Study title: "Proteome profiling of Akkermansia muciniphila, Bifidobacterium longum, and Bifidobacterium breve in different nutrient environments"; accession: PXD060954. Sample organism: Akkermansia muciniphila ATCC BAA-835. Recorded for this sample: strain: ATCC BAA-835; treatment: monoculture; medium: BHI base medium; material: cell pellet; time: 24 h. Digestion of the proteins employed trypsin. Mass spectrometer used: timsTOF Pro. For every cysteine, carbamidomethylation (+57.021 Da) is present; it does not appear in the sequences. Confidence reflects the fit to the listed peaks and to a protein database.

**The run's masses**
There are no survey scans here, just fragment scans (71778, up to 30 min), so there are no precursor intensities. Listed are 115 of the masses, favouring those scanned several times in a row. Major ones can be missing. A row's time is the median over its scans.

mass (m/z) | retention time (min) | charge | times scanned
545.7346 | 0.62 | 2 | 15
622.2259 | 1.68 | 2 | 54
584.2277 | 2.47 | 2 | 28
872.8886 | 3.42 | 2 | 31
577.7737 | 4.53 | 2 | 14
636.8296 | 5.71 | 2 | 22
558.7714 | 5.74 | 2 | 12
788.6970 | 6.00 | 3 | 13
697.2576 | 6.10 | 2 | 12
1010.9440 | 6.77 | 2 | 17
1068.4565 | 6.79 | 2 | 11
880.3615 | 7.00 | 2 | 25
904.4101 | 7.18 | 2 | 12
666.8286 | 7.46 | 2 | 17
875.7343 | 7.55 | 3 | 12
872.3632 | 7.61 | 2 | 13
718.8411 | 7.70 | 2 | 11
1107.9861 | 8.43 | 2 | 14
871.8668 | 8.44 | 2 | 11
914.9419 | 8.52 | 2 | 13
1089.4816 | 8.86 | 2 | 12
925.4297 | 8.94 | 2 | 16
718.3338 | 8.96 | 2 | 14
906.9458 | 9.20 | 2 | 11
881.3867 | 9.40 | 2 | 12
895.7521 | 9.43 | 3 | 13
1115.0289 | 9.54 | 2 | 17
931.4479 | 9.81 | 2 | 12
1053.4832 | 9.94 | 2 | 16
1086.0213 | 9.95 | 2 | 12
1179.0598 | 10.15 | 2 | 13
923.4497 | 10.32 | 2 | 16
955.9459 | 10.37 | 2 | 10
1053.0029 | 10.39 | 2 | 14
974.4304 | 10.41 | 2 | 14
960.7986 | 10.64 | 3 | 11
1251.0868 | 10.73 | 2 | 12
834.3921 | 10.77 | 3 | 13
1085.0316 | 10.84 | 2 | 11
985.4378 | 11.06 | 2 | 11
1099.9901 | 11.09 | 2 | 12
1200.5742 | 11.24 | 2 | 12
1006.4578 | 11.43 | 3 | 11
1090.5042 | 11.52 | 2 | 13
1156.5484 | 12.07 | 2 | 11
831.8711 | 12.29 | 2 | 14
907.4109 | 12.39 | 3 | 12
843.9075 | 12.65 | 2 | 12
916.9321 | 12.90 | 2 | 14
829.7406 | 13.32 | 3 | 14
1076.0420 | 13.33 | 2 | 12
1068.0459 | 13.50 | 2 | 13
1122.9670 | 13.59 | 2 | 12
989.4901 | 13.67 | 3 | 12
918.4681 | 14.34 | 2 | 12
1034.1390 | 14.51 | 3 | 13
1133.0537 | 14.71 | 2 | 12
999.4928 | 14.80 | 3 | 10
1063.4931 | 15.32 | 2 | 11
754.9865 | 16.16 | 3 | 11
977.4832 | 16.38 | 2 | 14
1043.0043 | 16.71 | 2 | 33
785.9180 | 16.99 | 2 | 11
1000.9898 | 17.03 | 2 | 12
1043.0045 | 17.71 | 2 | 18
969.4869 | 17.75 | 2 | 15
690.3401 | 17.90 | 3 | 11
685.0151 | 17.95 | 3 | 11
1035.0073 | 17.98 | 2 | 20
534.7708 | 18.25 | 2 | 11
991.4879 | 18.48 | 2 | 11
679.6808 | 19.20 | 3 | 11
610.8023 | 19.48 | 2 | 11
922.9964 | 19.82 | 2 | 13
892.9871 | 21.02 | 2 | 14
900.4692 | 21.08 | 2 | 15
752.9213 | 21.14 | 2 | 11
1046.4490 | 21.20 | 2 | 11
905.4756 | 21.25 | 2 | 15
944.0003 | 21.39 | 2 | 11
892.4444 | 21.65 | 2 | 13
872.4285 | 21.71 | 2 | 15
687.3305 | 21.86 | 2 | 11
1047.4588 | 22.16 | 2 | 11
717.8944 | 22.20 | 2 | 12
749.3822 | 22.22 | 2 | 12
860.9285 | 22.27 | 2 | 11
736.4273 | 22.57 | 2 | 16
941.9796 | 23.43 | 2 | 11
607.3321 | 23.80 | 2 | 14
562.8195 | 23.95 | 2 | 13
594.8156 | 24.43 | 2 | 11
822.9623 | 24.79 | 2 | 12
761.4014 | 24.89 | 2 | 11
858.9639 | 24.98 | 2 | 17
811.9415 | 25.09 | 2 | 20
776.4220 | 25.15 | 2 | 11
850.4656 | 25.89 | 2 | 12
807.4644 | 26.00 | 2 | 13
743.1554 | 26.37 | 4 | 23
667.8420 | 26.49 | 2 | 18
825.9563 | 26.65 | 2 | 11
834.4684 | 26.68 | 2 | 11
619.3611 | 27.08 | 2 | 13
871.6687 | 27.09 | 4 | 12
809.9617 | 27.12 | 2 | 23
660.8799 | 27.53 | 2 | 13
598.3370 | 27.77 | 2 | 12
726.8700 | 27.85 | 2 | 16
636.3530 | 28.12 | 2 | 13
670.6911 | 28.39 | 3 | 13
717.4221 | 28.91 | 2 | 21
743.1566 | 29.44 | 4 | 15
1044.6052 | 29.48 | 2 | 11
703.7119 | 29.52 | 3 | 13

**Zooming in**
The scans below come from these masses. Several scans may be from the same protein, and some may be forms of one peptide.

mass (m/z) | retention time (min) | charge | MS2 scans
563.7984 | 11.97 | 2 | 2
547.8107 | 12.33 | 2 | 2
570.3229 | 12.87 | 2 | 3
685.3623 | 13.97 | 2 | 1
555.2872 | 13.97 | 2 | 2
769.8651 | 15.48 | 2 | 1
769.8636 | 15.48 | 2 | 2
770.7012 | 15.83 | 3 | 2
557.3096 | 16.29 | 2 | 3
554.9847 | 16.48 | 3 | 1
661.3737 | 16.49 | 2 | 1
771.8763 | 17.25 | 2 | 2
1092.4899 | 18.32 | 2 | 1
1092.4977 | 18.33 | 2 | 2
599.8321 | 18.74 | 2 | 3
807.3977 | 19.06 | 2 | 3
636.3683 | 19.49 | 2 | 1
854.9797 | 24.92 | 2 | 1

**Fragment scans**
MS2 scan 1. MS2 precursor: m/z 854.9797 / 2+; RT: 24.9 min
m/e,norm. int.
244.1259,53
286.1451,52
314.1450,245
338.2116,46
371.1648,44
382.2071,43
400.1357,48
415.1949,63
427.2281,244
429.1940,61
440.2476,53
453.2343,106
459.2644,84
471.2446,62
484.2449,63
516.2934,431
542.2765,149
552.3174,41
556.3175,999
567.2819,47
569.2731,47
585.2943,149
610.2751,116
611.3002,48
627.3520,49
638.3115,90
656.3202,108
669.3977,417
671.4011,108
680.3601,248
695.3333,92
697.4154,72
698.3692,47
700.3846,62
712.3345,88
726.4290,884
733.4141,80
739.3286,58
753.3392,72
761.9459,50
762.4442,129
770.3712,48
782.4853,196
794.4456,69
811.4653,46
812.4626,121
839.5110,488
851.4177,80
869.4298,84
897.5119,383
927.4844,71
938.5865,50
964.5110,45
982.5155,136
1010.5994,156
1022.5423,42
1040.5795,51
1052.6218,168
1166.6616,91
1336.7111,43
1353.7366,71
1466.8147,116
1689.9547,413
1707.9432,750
What it could be:
* EILDANGGVLPLPMIR as its M+1 isotope: 90%
Protein: UTP--glucose-1-phosphate uridylyltransferase (Amuc_1741, B2UMK3)
Identified fragments: 516.2934 y4, 726.4290 y6 +PL, 839.5110 y7 +L, 938.5865 y8 +V, 1052.6218 y10 +GG, 1166.6616 y11 +N, 733.4141 y14++ +LDA, 471.2446 b4, 542.2765 b5 +A, 656.3202 b6 +N, 770.3712 b8 +GG, 869.4298 b9 +V, 982.5155 b10 +L, 453.2343 b4-H2O, 638.3115 b6-H2O, 695.3333 b7-H2O, 753.3392 b8-NH3, 851.4177 b9-H2O, 964.5110 b10-H2O, 1707.9432 precursor, 552.3174 internal PLPMI

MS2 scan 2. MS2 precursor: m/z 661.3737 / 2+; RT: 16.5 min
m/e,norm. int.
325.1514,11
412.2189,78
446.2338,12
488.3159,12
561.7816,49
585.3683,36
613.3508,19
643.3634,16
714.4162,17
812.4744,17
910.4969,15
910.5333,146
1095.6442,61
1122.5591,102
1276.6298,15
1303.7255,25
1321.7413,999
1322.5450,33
What it could be:
* PEGKPVEPTLVR: 90%
Protein: Uncharacterized protein (Amuc_1828, B2UN35)
Identified fragments: 488.3159 y4, 585.3683 y5 +P, 714.4162 y6 +E, 910.5333 y8 +PV, 1095.6442 y10 +GK, 412.2189 b4, 1321.7413 precursor

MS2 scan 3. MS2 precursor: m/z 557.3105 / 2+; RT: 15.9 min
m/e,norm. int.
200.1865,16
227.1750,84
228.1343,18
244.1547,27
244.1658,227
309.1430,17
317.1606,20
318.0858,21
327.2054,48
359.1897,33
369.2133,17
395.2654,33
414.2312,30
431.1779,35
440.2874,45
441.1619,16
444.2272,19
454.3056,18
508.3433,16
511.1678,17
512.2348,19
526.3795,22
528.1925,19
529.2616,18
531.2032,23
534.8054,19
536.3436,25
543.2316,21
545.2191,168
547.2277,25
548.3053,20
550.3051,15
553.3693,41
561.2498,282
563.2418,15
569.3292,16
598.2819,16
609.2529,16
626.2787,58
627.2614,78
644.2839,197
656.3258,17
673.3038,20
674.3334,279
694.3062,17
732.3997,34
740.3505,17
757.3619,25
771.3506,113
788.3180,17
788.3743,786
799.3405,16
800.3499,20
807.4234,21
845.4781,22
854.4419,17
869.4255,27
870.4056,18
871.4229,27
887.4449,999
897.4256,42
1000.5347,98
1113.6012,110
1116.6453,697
What it could be:
* LIVNLSDDPK: 99%
Protein: Uncharacterized protein (Amuc_1828, B2UN35)
Identified fragments: 244.1658 y2 +PK, 359.1897 y3 +D, 561.2498 y5 +SD, 674.3334 y6 +L, 788.3743 y7 +N, 887.4449 y8 +V, 444.2272 y8++, 1000.5347 y9 +I, 227.1750 b2 +LI, 440.2874 b4 +VN, 553.3693 b5 +L, 543.2316 y5-H2O, 656.3258 y6-H2O, 771.3506 y7-NH3, 869.4255 y8-H2O, 870.4056 y8-NH3, 536.3436 b5-NH3, 548.3053 precursor-H2O++, 228.1343 internal NL, 414.2312 internal VNLS, 431.1779 internal LSDD

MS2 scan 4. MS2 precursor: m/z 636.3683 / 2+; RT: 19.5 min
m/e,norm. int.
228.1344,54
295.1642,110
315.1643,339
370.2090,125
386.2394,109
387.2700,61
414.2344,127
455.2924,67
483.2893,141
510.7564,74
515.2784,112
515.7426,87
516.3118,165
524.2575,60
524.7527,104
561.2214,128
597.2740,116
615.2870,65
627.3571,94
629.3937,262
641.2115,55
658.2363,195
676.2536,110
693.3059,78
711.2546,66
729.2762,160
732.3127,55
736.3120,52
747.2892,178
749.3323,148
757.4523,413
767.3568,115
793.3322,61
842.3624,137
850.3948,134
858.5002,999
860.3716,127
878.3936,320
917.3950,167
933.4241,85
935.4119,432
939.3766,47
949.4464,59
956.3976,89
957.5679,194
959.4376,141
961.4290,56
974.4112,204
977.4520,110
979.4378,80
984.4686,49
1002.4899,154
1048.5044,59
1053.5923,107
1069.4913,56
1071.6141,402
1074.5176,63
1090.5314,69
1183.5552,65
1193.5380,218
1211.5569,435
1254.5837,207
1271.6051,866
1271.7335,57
What it could be:
* SINVTQLELVR: 99%
Protein: Uncharacterized protein (Amuc_1828, B2UN35)
Identified fragments: 387.2700 y3 +LVR, 516.3118 y4 +E, 629.3937 y5 +L, 757.4523 y6 +Q, 858.5002 y7 +T, 957.5679 y8 +V, 1071.6141 y9 +N, 315.1643 b3 +SIN, 414.2344 b4 +V, 515.2784 b5 +T, 1053.5923 y9-H2O, 386.2394 a4, 627.3571 precursor-H2O++, 1271.7335 precursor

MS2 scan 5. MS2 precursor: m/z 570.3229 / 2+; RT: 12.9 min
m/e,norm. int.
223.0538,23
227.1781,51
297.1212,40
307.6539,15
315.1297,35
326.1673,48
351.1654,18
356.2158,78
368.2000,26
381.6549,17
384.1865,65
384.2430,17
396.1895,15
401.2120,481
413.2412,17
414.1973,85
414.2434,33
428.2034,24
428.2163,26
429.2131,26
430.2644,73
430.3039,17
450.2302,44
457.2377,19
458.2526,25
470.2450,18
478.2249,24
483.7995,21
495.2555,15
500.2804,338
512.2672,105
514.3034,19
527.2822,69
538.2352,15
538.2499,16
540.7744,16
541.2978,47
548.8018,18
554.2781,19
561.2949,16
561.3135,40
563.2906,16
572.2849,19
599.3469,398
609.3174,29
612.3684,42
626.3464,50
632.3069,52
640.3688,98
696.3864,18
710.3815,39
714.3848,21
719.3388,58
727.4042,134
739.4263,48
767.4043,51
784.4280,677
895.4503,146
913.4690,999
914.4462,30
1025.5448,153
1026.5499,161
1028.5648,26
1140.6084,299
What it could be:
* LIEGQVVPER: 99%
Protein: Uncharacterized protein (Amuc_1828, B2UN35)
Identified fragments: 401.2120 y3 +PER, 500.2804 y4 +V, 599.3469 y5 +V, 727.4042 y6 +Q, 784.4280 y7 +G, 913.4690 y8 +E, 457.2377 y8++, 1026.5499 y9 +I, 227.1781 b2 +LI, 356.2158 b3 +E, 413.2412 b4 +G, 541.2978 b5 +Q, 640.3688 b6 +V, 739.4263 b7 +V, 384.1865 y3-NH3, 710.3815 y6-NH3, 767.4043 y7-NH3, 895.4503 y8-H2O, 612.3684 a6, 561.3135 precursor-H2O++, 315.1297 internal EGQ, 326.1673 internal VPE, 414.1973 internal EGQV

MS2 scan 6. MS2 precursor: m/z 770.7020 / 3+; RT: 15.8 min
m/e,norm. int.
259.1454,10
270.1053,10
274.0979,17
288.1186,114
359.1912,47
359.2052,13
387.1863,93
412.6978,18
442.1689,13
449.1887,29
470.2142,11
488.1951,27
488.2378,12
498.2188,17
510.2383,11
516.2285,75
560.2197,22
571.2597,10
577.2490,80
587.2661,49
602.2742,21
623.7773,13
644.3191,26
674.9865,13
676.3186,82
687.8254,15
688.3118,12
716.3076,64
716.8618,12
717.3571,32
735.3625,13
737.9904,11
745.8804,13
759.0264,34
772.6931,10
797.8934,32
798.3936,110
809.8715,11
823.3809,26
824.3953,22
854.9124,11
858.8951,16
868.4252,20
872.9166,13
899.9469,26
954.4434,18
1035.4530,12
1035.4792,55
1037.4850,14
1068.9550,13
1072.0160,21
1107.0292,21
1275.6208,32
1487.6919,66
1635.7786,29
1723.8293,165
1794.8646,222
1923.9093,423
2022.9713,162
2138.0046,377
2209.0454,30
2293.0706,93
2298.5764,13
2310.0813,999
What it could be:
* TADVEAEYRPNQLFVQNCR: 99%
Protein: Uncharacterized protein (Amuc_1828, B2UN35)
Identified fragments: 449.1887 y3 +NCR, 577.2490 y4 +Q, 676.3186 y5 +V, 823.3809 y6 +F, 1275.6208 y10, 797.8934 y12++ +YR, 1723.8293 y13 +E, 1794.8646 y14 +A, 1923.9093 y15 +E, 2022.9713 y16 +V, 2138.0046 y17 +D, 2209.0454 y18 +A, 288.1186 b3 +TAD, 387.1863 b4 +V, 516.2285 b5 +E, 587.2661 b6 +A, 716.3076 b7 +E, 1035.4792 b9 +YR, 560.2197 y4-NH3, 270.1053 b3-H2O, 498.2188 b5-H2O, 359.1912 a4, 688.3118 a7, 2310.0813 precursor

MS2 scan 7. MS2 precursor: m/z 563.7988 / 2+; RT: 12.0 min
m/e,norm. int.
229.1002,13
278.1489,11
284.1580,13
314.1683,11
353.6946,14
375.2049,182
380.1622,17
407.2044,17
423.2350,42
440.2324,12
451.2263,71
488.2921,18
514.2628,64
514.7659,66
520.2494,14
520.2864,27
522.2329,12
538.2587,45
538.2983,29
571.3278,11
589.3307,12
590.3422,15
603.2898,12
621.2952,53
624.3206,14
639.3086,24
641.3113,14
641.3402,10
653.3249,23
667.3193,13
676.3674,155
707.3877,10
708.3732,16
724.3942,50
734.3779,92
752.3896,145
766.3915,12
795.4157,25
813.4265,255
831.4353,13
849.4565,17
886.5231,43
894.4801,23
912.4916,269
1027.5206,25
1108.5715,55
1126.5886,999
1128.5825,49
What it could be:
* VDVHSTLPMK: 99%
Protein: Uncharacterized protein (Amuc_1828, B2UN35)
Identified fragments: 278.1489 y2 +MK, 375.2049 y3 +P, 488.2921 y4 +L, 589.3307 y5 +T, 676.3674 y6 +S, 813.4265 y7 +H, 912.4916 y8 +V, 1027.5206 y9 +D, 514.2628 y9++, 314.1683 b3 +VDV, 451.2263 b4 +H, 538.2587 b5 +S, 639.3086 b6 +T, 752.3896 b7 +L, 849.4565 b8 +P, 571.3278 y5-H2O, 795.4157 y7-H2O, 894.4801 y8-H2O, 520.2494 b5-H2O, 621.2952 b6-H2O, 734.3779 b7-H2O, 831.4353 b8-H2O, 423.2350 a4, 724.3942 a7, 1126.5886 precursor, 229.1002 internal PM, 514.7659 y9++ M+1

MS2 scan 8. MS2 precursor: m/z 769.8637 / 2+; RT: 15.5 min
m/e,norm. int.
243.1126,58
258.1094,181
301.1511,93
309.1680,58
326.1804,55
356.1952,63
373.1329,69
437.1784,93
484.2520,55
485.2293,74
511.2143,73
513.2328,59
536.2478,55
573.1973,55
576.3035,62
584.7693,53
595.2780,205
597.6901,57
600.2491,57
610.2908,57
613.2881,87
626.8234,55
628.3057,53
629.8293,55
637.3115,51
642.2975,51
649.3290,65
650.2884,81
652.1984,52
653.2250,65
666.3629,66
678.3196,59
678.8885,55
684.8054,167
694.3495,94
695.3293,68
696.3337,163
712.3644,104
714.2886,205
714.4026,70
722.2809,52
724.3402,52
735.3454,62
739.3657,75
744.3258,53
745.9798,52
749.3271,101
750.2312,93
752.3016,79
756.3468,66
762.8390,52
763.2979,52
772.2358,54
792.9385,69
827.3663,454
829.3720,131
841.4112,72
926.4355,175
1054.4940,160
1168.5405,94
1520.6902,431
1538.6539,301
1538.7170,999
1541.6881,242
What it could be:
* EQLNQVLNYM[+15.9949]DR: 99%
Protein: Uncharacterized protein (Amuc_1828, B2UN35)
Identified fragments: 437.1784 y3 +M[+15.9949]DR, 600.2491 y4 +Y, 714.2886 y5 +N, 827.3663 y6 +L, 926.4355 y7 +V, 1054.4940 y8 +Q, 1168.5405 y9 +N, 584.7693 y9++, 258.1094 b2 +EQ, 485.2293 b4 +LN, 613.2881 b5 +Q, 712.3644 b6 +V, 536.2478 y4-CH4SO, 650.2884 y5-CH4SO, 696.3337 y11-H2O++, 595.2780 b5-H2O, 694.3495 b6-H2O, 695.3293 b6-NH3, 1538.7170 precursor, 484.2520 internal QLNQ

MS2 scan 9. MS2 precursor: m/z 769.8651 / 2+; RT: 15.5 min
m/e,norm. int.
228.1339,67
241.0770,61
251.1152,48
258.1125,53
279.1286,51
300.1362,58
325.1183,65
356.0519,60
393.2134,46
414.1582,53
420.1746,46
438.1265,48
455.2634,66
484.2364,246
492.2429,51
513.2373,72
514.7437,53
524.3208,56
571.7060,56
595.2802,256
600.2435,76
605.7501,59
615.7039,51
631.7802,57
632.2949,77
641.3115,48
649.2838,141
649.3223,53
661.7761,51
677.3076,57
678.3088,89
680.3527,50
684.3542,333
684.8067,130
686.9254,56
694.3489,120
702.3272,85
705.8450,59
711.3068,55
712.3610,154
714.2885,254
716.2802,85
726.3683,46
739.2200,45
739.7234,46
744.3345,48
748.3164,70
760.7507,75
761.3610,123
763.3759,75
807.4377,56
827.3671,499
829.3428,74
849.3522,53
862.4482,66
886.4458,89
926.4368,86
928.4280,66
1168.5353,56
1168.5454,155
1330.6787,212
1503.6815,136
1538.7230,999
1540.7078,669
The same precursor as scan 8 and at about the same time. Recurring here: scan 8's b2, b6, y4, y5, y6, y7 and y9.
What it could be:
* EQLNQVLNYM[+15.9949]DR: 99%
Protein: Uncharacterized protein (Amuc_1828, B2UN35)
Identified fragments: 600.2435 y4, 714.2885 y5 +N, 827.3671 y6 +L, 926.4368 y7 +V, 1168.5454 y9 +NQ, 641.3115 y10++ +L, 258.1125 b2 +EQ, 712.3610 b6, 763.3759 y6-CH4SO, 595.2802 b5-H2O, 694.3489 b6-H2O, 807.4377 b7-H2O, 761.3610 precursor-NH3++, 1538.7230 precursor, 455.2634 internal LNQV

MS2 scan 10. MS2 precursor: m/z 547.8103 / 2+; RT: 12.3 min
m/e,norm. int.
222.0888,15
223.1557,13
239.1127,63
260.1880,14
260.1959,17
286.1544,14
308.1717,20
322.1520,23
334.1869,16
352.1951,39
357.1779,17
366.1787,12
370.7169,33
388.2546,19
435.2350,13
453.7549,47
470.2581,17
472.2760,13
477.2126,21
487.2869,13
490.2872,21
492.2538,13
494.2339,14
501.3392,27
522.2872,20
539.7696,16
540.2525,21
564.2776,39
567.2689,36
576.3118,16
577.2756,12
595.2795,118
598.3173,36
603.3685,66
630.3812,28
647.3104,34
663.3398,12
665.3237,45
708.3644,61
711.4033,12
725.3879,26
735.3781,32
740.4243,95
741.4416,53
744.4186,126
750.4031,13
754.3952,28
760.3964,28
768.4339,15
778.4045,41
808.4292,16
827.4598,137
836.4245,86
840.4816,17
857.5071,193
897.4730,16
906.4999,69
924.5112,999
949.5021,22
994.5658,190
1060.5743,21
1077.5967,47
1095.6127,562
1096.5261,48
What it could be:
* GIPSHIETLK: 99%
Protein: Uncharacterized protein (Amuc_1828, B2UN35)
Identified fragments: 260.1959 y2 +LK, 490.2872 y4 +ET, 603.3685 y5 +I, 740.4243 y6 +H, 370.7169 y6++, 827.4598 y7 +S, 924.5112 y8 +P, 492.2538 b5, 472.2760 y4-H2O, 906.4999 y8-H2O, 453.7549 y8-H2O++, 322.1520 internal PSH, 435.2350 internal IPSH, 564.2776 internal PSHIE, 665.3237 internal PSHIET
Likely co-fragmented peptide: THLNELQLK (2+), giving 239.1127 b2, 352.1951 b3, 388.2546 y3, 501.3392 y4, 595.2795 b5, 630.3812 y5, 708.3644 b6, 744.4186 y6, 836.4245 b7, 857.5071 y7, 949.5021 b8, 994.5658 y8

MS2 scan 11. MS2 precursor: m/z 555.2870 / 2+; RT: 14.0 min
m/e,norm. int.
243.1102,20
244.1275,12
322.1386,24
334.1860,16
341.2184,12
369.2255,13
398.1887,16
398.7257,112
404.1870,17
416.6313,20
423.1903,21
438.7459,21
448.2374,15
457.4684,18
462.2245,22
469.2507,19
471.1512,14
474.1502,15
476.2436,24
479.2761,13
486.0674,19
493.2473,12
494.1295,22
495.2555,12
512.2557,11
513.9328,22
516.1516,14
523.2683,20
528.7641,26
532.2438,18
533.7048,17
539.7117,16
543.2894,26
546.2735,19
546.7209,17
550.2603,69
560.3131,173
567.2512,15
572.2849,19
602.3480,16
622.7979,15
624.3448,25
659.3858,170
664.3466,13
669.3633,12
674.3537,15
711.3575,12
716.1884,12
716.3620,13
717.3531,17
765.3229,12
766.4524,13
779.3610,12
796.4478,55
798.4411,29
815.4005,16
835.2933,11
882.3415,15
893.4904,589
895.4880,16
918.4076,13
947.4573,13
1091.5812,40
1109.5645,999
What it could be:
* SEPHVQISGR: 50%
* SEPHVQLSGR: 25%
The sequence fits with Ile and with Leu.
Protein: Uncharacterized protein (Amuc_1828, B2UN35), if the peptide is right
Identified fragments (first sequence): 560.3131 y5, 659.3858 y6 +V, 796.4478 y7 +H, 398.7257 y7++, 893.4904 y8 +P, 550.2603 b5, 543.2894 y5-NH3, 438.7459 y8-NH3++, 532.2438 b5-H2O, 546.2735 precursor-H2O++, 1109.5645 precursor, 334.1860 internal PHV, 341.2184 internal VQI

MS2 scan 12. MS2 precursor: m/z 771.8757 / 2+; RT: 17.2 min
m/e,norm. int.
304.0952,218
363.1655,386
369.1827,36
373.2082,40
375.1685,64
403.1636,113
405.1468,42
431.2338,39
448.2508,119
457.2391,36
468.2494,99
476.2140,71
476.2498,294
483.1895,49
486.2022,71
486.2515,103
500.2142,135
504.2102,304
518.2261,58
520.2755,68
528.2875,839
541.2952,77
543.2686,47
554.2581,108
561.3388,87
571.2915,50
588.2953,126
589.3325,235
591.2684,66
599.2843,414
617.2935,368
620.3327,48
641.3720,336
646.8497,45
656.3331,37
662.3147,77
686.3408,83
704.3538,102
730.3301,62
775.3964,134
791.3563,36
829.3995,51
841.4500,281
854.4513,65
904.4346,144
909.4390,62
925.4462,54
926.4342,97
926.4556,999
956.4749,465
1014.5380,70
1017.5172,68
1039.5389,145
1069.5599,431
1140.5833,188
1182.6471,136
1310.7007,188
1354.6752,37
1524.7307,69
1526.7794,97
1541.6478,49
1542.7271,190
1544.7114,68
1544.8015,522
What it could be:
* GMDVTLPVDAGNPEK: 99%
Protein: Uncharacterized protein (Amuc_1828, B2UN35)
Identified fragments: 373.2082 y3 +PEK, 730.3301 y7, 829.3995 y8 +V, 926.4556 y9 +P, 1039.5389 y10 +L, 520.2755 y10++, 1140.5833 y11 +T, 620.3327 y12++ +V, 1354.6752 y13 +D, 304.0952 b3 +GMD, 403.1636 b4 +V, 504.2102 b5 +T, 617.2935 b6 +L, 909.4390 y9-NH3, 486.2022 b5-H2O, 599.2843 b6-H2O, 375.1685 a4, 476.2140 a5, 554.2581 internal PVDAGN

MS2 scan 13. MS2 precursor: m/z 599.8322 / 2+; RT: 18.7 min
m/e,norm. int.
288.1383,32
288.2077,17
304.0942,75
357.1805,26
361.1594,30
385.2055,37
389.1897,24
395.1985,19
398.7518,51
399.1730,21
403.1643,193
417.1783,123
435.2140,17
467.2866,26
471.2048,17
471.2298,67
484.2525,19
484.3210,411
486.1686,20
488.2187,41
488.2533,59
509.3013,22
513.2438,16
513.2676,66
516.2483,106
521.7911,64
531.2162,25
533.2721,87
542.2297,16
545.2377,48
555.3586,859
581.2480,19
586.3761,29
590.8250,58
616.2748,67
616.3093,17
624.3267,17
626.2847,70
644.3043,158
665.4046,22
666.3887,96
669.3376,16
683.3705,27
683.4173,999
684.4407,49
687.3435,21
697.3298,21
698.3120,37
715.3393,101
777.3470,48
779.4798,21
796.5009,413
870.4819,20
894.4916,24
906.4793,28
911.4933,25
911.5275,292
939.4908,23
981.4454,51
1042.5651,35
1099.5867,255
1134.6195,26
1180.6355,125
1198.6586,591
What it could be:
* VGMDLQAPVLR: 99%
Protein: Uncharacterized protein (Amuc_1828, B2UN35)
Identified fragments: 288.2077 y2 +LR, 484.3210 y4 +PV, 555.3586 y5 +A, 683.4173 y6 +Q, 796.5009 y7 +L, 398.7518 y7++, 911.5275 y8 +D, 1042.5651 y9 +M, 521.7911 y9++, 1099.5867 y10 +G, 288.1383 b3 +VGM, 403.1643 b4 +D, 516.2483 b5 +L, 644.3043 b6 +Q, 715.3393 b7 +A, 666.3887 y6-NH3, 779.4798 y7-NH3, 894.4916 y8-NH3, 513.2676 y9-NH3++, 626.2847 b6-H2O, 697.3298 b7-H2O, 698.3120 b7-NH3, 488.2533 a5, 616.3093 a6, 687.3435 a7, 590.8250 precursor-H2O++, 1198.6586 precursor, 304.0942 internal GMD, 417.1783 internal GMDL, 488.2187 internal MDLQ

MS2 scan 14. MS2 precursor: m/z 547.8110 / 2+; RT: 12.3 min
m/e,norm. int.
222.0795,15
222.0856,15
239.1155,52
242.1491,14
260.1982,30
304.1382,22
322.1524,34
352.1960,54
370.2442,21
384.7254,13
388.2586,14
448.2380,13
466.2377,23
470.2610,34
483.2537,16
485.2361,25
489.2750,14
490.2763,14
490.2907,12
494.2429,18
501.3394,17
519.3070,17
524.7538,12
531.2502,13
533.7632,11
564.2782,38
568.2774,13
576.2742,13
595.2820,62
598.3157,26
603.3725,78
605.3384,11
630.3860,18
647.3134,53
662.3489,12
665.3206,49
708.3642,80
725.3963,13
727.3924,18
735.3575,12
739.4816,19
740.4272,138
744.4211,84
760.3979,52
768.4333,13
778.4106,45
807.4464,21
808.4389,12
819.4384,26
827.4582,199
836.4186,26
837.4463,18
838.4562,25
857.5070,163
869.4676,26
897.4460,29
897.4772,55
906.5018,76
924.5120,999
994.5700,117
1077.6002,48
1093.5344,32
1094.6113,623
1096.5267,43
The same precursor as scan 10 and at about the same time. The peaks in common include scan 10's y2, y4, y5, y6, y7 and y8.
What it could be:
* GIPSHIETLK: 99%
Protein: Uncharacterized protein (Amuc_1828, B2UN35)
Identified fragments: 260.1982 y2 +LK, 490.2907 y4 +ET, 603.3725 y5 +I, 740.4272 y6 +H, 827.4582 y7 +S, 924.5120 y8 +P, 519.3070 y9++ +I, 605.3384 b6, 906.5018 y8-H2O, 304.1382 internal PSH-H2O, 322.1524 internal PSH, 564.2782 internal PSHIE, 665.3206 internal PSHIET
Likely co-fragmented peptide: THLNELQLK (2+), giving 239.1155 b2, 352.1960 b3, 466.2377 b4, 501.3394 y4, 595.2820 b5, 630.3860 y5, 708.3642 b6, 744.4211 y6, 857.5070 y7, 994.5700 y8

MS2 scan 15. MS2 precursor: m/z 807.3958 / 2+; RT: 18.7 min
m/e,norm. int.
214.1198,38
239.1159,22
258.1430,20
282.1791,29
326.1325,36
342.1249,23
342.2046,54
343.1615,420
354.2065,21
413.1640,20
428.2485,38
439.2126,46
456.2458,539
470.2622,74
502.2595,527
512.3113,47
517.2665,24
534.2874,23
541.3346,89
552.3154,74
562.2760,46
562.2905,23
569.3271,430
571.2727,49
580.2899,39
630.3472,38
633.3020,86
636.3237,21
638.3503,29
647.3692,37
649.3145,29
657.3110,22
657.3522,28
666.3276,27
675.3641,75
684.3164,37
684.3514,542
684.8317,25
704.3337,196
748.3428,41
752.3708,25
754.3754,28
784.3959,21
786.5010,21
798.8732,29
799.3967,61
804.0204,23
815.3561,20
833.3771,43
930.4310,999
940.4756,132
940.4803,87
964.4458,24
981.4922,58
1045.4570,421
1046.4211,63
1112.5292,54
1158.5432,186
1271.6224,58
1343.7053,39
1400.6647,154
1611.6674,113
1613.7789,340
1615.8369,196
What it could be:
* NVELLDPEAMPETR: 99%
Protein: Uncharacterized protein (Amuc_1828, B2UN35)
Identified fragments: 502.2595 y4, 633.3020 y5 +M, 704.3337 y6 +A, 833.3771 y7 +E, 930.4310 y8 +P, 1045.4570 y9 +D, 1158.5432 y10 +L, 1271.6224 y11 +L, 636.3237 y11++, 1400.6647 y12 +E, 214.1198 b2 +NV, 343.1615 b3 +E, 456.2458 b4 +L, 569.3271 b5 +L, 684.3514 b6 +D, 981.4922 b9 +PEA, 1112.5292 b10 +M, 815.3561 y7-H2O, 571.2727 y10-NH3++, 326.1325 b3-NH3, 439.2126 b4-NH3, 964.4458 b9-NH3, 428.2485 a4, 541.3346 a5, 798.8732 precursor-NH3++, 1613.7789 precursor, 413.1640 internal DPEA

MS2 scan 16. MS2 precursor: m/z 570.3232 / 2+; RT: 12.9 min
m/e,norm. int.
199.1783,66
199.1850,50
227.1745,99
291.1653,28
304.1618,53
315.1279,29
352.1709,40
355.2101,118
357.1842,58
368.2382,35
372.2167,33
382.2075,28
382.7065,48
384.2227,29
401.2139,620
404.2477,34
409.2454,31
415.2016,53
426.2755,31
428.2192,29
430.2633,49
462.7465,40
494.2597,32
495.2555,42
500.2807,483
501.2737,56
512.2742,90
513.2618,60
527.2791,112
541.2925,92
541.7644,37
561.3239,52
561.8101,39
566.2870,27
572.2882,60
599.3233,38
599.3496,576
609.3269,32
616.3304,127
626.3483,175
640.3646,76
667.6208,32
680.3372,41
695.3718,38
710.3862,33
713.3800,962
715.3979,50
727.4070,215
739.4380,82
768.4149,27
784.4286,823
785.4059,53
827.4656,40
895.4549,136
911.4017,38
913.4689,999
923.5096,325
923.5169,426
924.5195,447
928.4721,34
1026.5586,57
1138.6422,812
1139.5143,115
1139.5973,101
The same precursor as scan 5 and at about the same time. Shared peaks include scan 5's b7, y3, y4, y5, y6, y7, y8 and y9.
What it could be:
* LIEGQVVPER: 99%
Protein: Uncharacterized protein (Amuc_1828, B2UN35)
Identified fragments: 304.1618 y2 +ER, 401.2139 y3 +P, 500.2807 y4 +V, 599.3496 y5 +V, 727.4070 y6 +Q, 784.4286 y7 +G, 913.4689 y8 +E, 1026.5586 y9 +I, 227.1745 b2 +LI, 541.2925 b5 +EGQ, 640.3646 b6 +V, 739.4380 b7 +V, 710.3862 y6-NH3, 895.4549 y8-H2O, 199.1783 a2, 561.3239 precursor-H2O++, 561.8101 precursor-NH3++, 315.1279 internal EGQ, 384.2227 internal GQVV

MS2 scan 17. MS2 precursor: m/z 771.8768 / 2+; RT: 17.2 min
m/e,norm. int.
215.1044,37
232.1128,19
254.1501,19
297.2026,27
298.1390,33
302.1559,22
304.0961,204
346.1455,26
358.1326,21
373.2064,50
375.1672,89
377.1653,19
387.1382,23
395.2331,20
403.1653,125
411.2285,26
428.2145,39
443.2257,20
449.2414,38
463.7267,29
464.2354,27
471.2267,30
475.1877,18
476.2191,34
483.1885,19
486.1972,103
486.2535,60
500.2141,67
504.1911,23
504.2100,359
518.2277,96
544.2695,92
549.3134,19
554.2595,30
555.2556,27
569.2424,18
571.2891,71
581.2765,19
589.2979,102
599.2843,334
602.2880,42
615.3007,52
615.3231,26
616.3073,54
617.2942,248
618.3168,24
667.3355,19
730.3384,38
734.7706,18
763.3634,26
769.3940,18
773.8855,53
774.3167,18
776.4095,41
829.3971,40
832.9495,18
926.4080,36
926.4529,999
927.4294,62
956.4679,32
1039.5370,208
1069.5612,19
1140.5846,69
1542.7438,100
The same precursor as scan 12 and at about the same time. Shared peaks include that scan's b5, b6, y3, y7, y8, y9, y10 and y11.
What it could be:
* GMDVTLPVDAGNPEK: 99%
Protein: Uncharacterized protein (Amuc_1828, B2UN35)
Identified fragments: 373.2064 y3 +PEK, 544.2695 y5 +GN, 615.3007 y6 +A, 730.3384 y7 +D, 829.3971 y8 +V, 926.4529 y9 +P, 463.7267 y9++, 1039.5370 y10 +L, 1140.5846 y11 +T, 304.0961 b3 +GMD, 403.1653 b4 +V, 504.2100 b5 +T, 617.2942 b6 +L, 486.1972 b5-H2O, 599.2843 b6-H2O, 375.1672 a4, 589.2979 a6, 763.3634 precursor-NH3++, 1542.7438 precursor, 358.1326 internal DAGN

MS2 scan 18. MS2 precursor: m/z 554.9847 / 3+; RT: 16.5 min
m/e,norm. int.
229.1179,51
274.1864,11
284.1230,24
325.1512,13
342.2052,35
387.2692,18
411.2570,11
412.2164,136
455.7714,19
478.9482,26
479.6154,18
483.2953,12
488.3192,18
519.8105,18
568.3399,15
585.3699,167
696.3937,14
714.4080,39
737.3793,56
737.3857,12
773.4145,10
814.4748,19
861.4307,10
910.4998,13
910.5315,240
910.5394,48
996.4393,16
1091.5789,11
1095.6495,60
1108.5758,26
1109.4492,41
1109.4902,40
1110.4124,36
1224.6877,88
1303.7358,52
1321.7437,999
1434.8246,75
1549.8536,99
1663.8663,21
Compared with scan 2, the neutral mass is about 341.20 Da heavier. The peaks in common include scan 2's y4, y5, y6, y8 and y10.
What it could be:
* LDIPEGKPVEPTLVR: 99%
Protein: Uncharacterized protein (Amuc_1828, B2UN35)
Identified fragments: 274.1864 y2 +VR, 387.2692 y3 +L, 488.3192 y4 +T, 585.3699 y5 +P, 714.4080 y6 +E, 910.5394 y8 +PV, 455.7714 y8++, 519.8105 y9++ +K, 1095.6495 y10 +G, 1224.6877 y11 +E, 1321.7437 y12 +P, 1434.8246 y13 +I, 478.9482 y13+++, 1549.8536 y14 +D, 229.1179 b2 +LD, 342.2052 b3 +I, 568.3399 y5-NH3, 696.3937 y6-H2O, 1303.7358 y12-H2O, 284.1230 internal PEG, 411.2570 internal PTLV, 412.2164 internal PEGK

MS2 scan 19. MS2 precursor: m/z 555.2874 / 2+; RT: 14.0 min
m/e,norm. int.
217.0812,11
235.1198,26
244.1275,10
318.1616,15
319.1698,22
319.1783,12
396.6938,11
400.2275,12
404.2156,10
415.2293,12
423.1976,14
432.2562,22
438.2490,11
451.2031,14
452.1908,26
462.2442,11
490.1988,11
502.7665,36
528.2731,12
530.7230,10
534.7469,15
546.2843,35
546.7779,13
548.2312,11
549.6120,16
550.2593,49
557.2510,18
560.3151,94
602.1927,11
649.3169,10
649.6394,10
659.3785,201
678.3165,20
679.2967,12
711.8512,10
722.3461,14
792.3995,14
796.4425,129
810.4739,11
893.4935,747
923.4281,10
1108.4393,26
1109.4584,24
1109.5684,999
What it could be:
* SEPHVQISGR: 65%
* SEPHVQLSGR: 30%
The sequence fits with Ile and with Leu.
Protein: Uncharacterized protein (Amuc_1828, B2UN35)
Identified fragments (first sequence): 319.1698 y3 +SGR, 432.2562 y4 +I, 560.3151 y5 +Q, 659.3785 y6 +V, 796.4425 y7 +H, 893.4935 y8 +P, 217.0812 b2 +SE, 550.2593 b5 +PHV, 678.3165 b6 +Q, 415.2293 y4-NH3, 438.2490 y8-H2O++, 502.7665 y9-H2O++, 546.2843 precursor-H2O++, 546.7779 precursor-NH3++, 1109.5684 precursor, 235.1198 internal PH, 462.2442 internal PHVQ

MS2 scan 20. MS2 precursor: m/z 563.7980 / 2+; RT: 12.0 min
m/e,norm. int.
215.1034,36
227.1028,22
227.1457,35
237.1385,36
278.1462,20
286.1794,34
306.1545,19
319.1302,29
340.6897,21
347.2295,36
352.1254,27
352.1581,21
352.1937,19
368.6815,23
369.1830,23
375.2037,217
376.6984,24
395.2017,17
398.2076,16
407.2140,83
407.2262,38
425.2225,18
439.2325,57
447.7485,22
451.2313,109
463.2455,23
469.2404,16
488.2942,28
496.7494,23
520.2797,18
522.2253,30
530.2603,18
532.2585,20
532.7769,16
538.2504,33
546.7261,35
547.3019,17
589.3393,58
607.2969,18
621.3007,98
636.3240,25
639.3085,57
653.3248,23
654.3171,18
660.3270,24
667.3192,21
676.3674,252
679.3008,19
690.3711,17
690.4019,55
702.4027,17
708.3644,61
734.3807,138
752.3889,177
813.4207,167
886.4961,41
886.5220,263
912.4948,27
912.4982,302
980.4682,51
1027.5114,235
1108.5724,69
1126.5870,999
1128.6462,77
Same precursor as scan 7 and at about the same time. Recurring here: scan 7's y2, y3, y4, y5, y6, y7, y8 and y9.
What it could be:
* VDVHSTLPMK: 99%
Protein: Uncharacterized protein (Amuc_1828, B2UN35)
Identified fragments: 278.1462 y2 +MK, 375.2037 y3 +P, 488.2942 y4 +L, 589.3393 y5 +T, 676.3674 y6 +S, 813.4207 y7 +H, 407.2140 y7++, 912.4982 y8 +V, 1027.5114 y9 +D, 215.1034 b2 +VD, 451.2313 b4 +VH, 538.2504 b5 +S, 639.3085 b6 +T, 752.3889 b7 +L, 376.6984 b7++, 425.2225 b8++ +P, 980.4682 b9 +M, 398.2076 y7-H2O++, 447.7485 y8-H2O++, 621.3007 b6-H2O, 734.3807 b7-H2O, 286.1794 a3, 1126.5870 precursor, 352.1581 internal DVH

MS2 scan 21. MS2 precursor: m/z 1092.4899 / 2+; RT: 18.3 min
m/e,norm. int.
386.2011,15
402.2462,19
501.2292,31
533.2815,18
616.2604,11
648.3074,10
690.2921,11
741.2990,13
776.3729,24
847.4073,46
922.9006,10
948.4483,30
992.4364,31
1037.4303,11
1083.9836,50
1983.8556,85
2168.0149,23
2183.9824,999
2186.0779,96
What it could be:
* SIGQDDSGDFTLTAQDMGAVR: 99%
Protein: Uncharacterized protein (Amuc_1828, B2UN35)
Identified fragments: 402.2462 y4, 533.2815 y5 +M, 648.3074 y6 +D, 776.3729 y7 +Q, 847.4073 y8 +A, 948.4483 y9 +T, 1983.8556 y19, 992.4364 y19++, 386.2011 b4, 501.2292 b5 +D, 616.2604 b6 +D, 1083.9836 precursor-NH3++, 2183.9824 precursor

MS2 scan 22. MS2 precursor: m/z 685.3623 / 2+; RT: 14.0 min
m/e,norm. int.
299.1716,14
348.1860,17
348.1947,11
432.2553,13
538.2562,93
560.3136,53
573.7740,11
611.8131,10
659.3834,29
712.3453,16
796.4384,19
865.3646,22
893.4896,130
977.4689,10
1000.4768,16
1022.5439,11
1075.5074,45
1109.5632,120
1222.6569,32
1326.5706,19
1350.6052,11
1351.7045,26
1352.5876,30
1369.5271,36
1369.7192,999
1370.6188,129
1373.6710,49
What it could be:
* FLSEPHVQISGR: 50%
* FLSEPHVQLSGR: 50%
The sequence fits with Ile and with Leu.
Protein: Uncharacterized protein (Amuc_1828, B2UN35)
Identified fragments (first sequence): 432.2553 y4, 560.3136 y5 +Q, 659.3834 y6 +V, 796.4384 y7 +H, 893.4896 y8 +P, 1022.5439 y9 +E, 1109.5632 y10 +S, 1222.6569 y11 +L, 348.1947 b3 +FLS, 1369.7192 precursor

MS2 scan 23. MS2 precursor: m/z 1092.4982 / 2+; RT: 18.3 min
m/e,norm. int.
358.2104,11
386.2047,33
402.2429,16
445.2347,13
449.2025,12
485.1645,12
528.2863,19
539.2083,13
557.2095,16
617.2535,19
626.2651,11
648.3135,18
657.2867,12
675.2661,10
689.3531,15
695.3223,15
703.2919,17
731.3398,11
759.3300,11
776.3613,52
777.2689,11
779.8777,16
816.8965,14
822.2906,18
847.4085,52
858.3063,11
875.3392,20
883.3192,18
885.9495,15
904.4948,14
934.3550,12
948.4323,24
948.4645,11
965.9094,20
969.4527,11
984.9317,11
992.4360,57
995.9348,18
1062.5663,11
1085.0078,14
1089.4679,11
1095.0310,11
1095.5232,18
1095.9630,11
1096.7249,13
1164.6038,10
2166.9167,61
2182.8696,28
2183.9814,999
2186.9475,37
Same precursor as scan 21 and at about the same time. Shared peaks include scan 21's b4, y4, y6, y7, y8, y9 and y19++.
What it could be:
* SIGQDDSGDFTLTAQDMGAVR: 90%
Protein: Uncharacterized protein (Amuc_1828, B2UN35)
Identified fragments: 402.2429 y4, 648.3135 y6 +DM, 776.3613 y7 +Q, 847.4085 y8 +A, 948.4645 y9 +T, 992.4360 y19++, 386.2047 b4, 703.2919 b7 +DDS, 875.3392 b9 +GD, 858.3063 b9-NH3, 358.2104 a4, 2183.9814 precursor

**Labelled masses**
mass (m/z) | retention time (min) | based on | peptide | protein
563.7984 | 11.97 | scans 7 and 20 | VDVHSTLPMK | Uncharacterized protein (B2UN35)
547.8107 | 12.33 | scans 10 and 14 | GIPSHIETLK | Uncharacterized protein (B2UN35)
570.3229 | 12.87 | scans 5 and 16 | LIEGQVVPER | Uncharacterized protein (B2UN35)
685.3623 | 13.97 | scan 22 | FLSEPHVQISGR (I or L uncertain) | Uncharacterized protein (B2UN35)
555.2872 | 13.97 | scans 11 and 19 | SEPHVQISGR (I or L uncertain) | Uncharacterized protein (B2UN35)
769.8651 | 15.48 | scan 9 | EQLNQVLNYM[+15.9949]DR | Uncharacterized protein (B2UN35)
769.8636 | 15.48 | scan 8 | EQLNQVLNYM[+15.9949]DR | Uncharacterized protein (B2UN35)
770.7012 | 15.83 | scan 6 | TADVEAEYRPNQLFVQNCR | Uncharacterized protein (B2UN35)
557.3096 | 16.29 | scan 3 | LIVNLSDDPK | Uncharacterized protein (B2UN35)
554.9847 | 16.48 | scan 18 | LDIPEGKPVEPTLVR | Uncharacterized protein (B2UN35)
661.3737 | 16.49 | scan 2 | PEGKPVEPTLVR | Uncharacterized protein (B2UN35)
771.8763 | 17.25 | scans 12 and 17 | GMDVTLPVDAGNPEK | Uncharacterized protein (B2UN35)
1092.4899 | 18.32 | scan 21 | SIGQDDSGDFTLTAQDMGAVR | Uncharacterized protein (B2UN35)
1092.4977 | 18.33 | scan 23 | SIGQDDSGDFTLTAQDMGAVR | Uncharacterized protein (B2UN35)
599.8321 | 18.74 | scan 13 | VGMDLQAPVLR | Uncharacterized protein (B2UN35)
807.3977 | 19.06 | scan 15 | NVELLDPEAMPETR | Uncharacterized protein (B2UN35)
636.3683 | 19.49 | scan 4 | SINVTQLELVR | Uncharacterized protein (B2UN35)
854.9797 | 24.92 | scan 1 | EILDANGGVLPLPMIR as its M+1 isotope | UTP--glucose-1-phosphate uridylyltransferase (B2UMK3)

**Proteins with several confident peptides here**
- Scans 2, 3, 4, 5, 6, 7, 8, 9, 10, 12, 13, 14, 15, 16, 17, 18, 19, 20, 21, 22 and 23: 15 peptides of Uncharacterized protein (Amuc_1828, B2UN35). These scans cover residues 47-56, 69-82, 100-109, 114-128, 168-200, 211-220, 225-235, 313-324, 396-405, 483-493, 550-564 and 581-599 of its 1053 residues. Scan 11 may belong here too.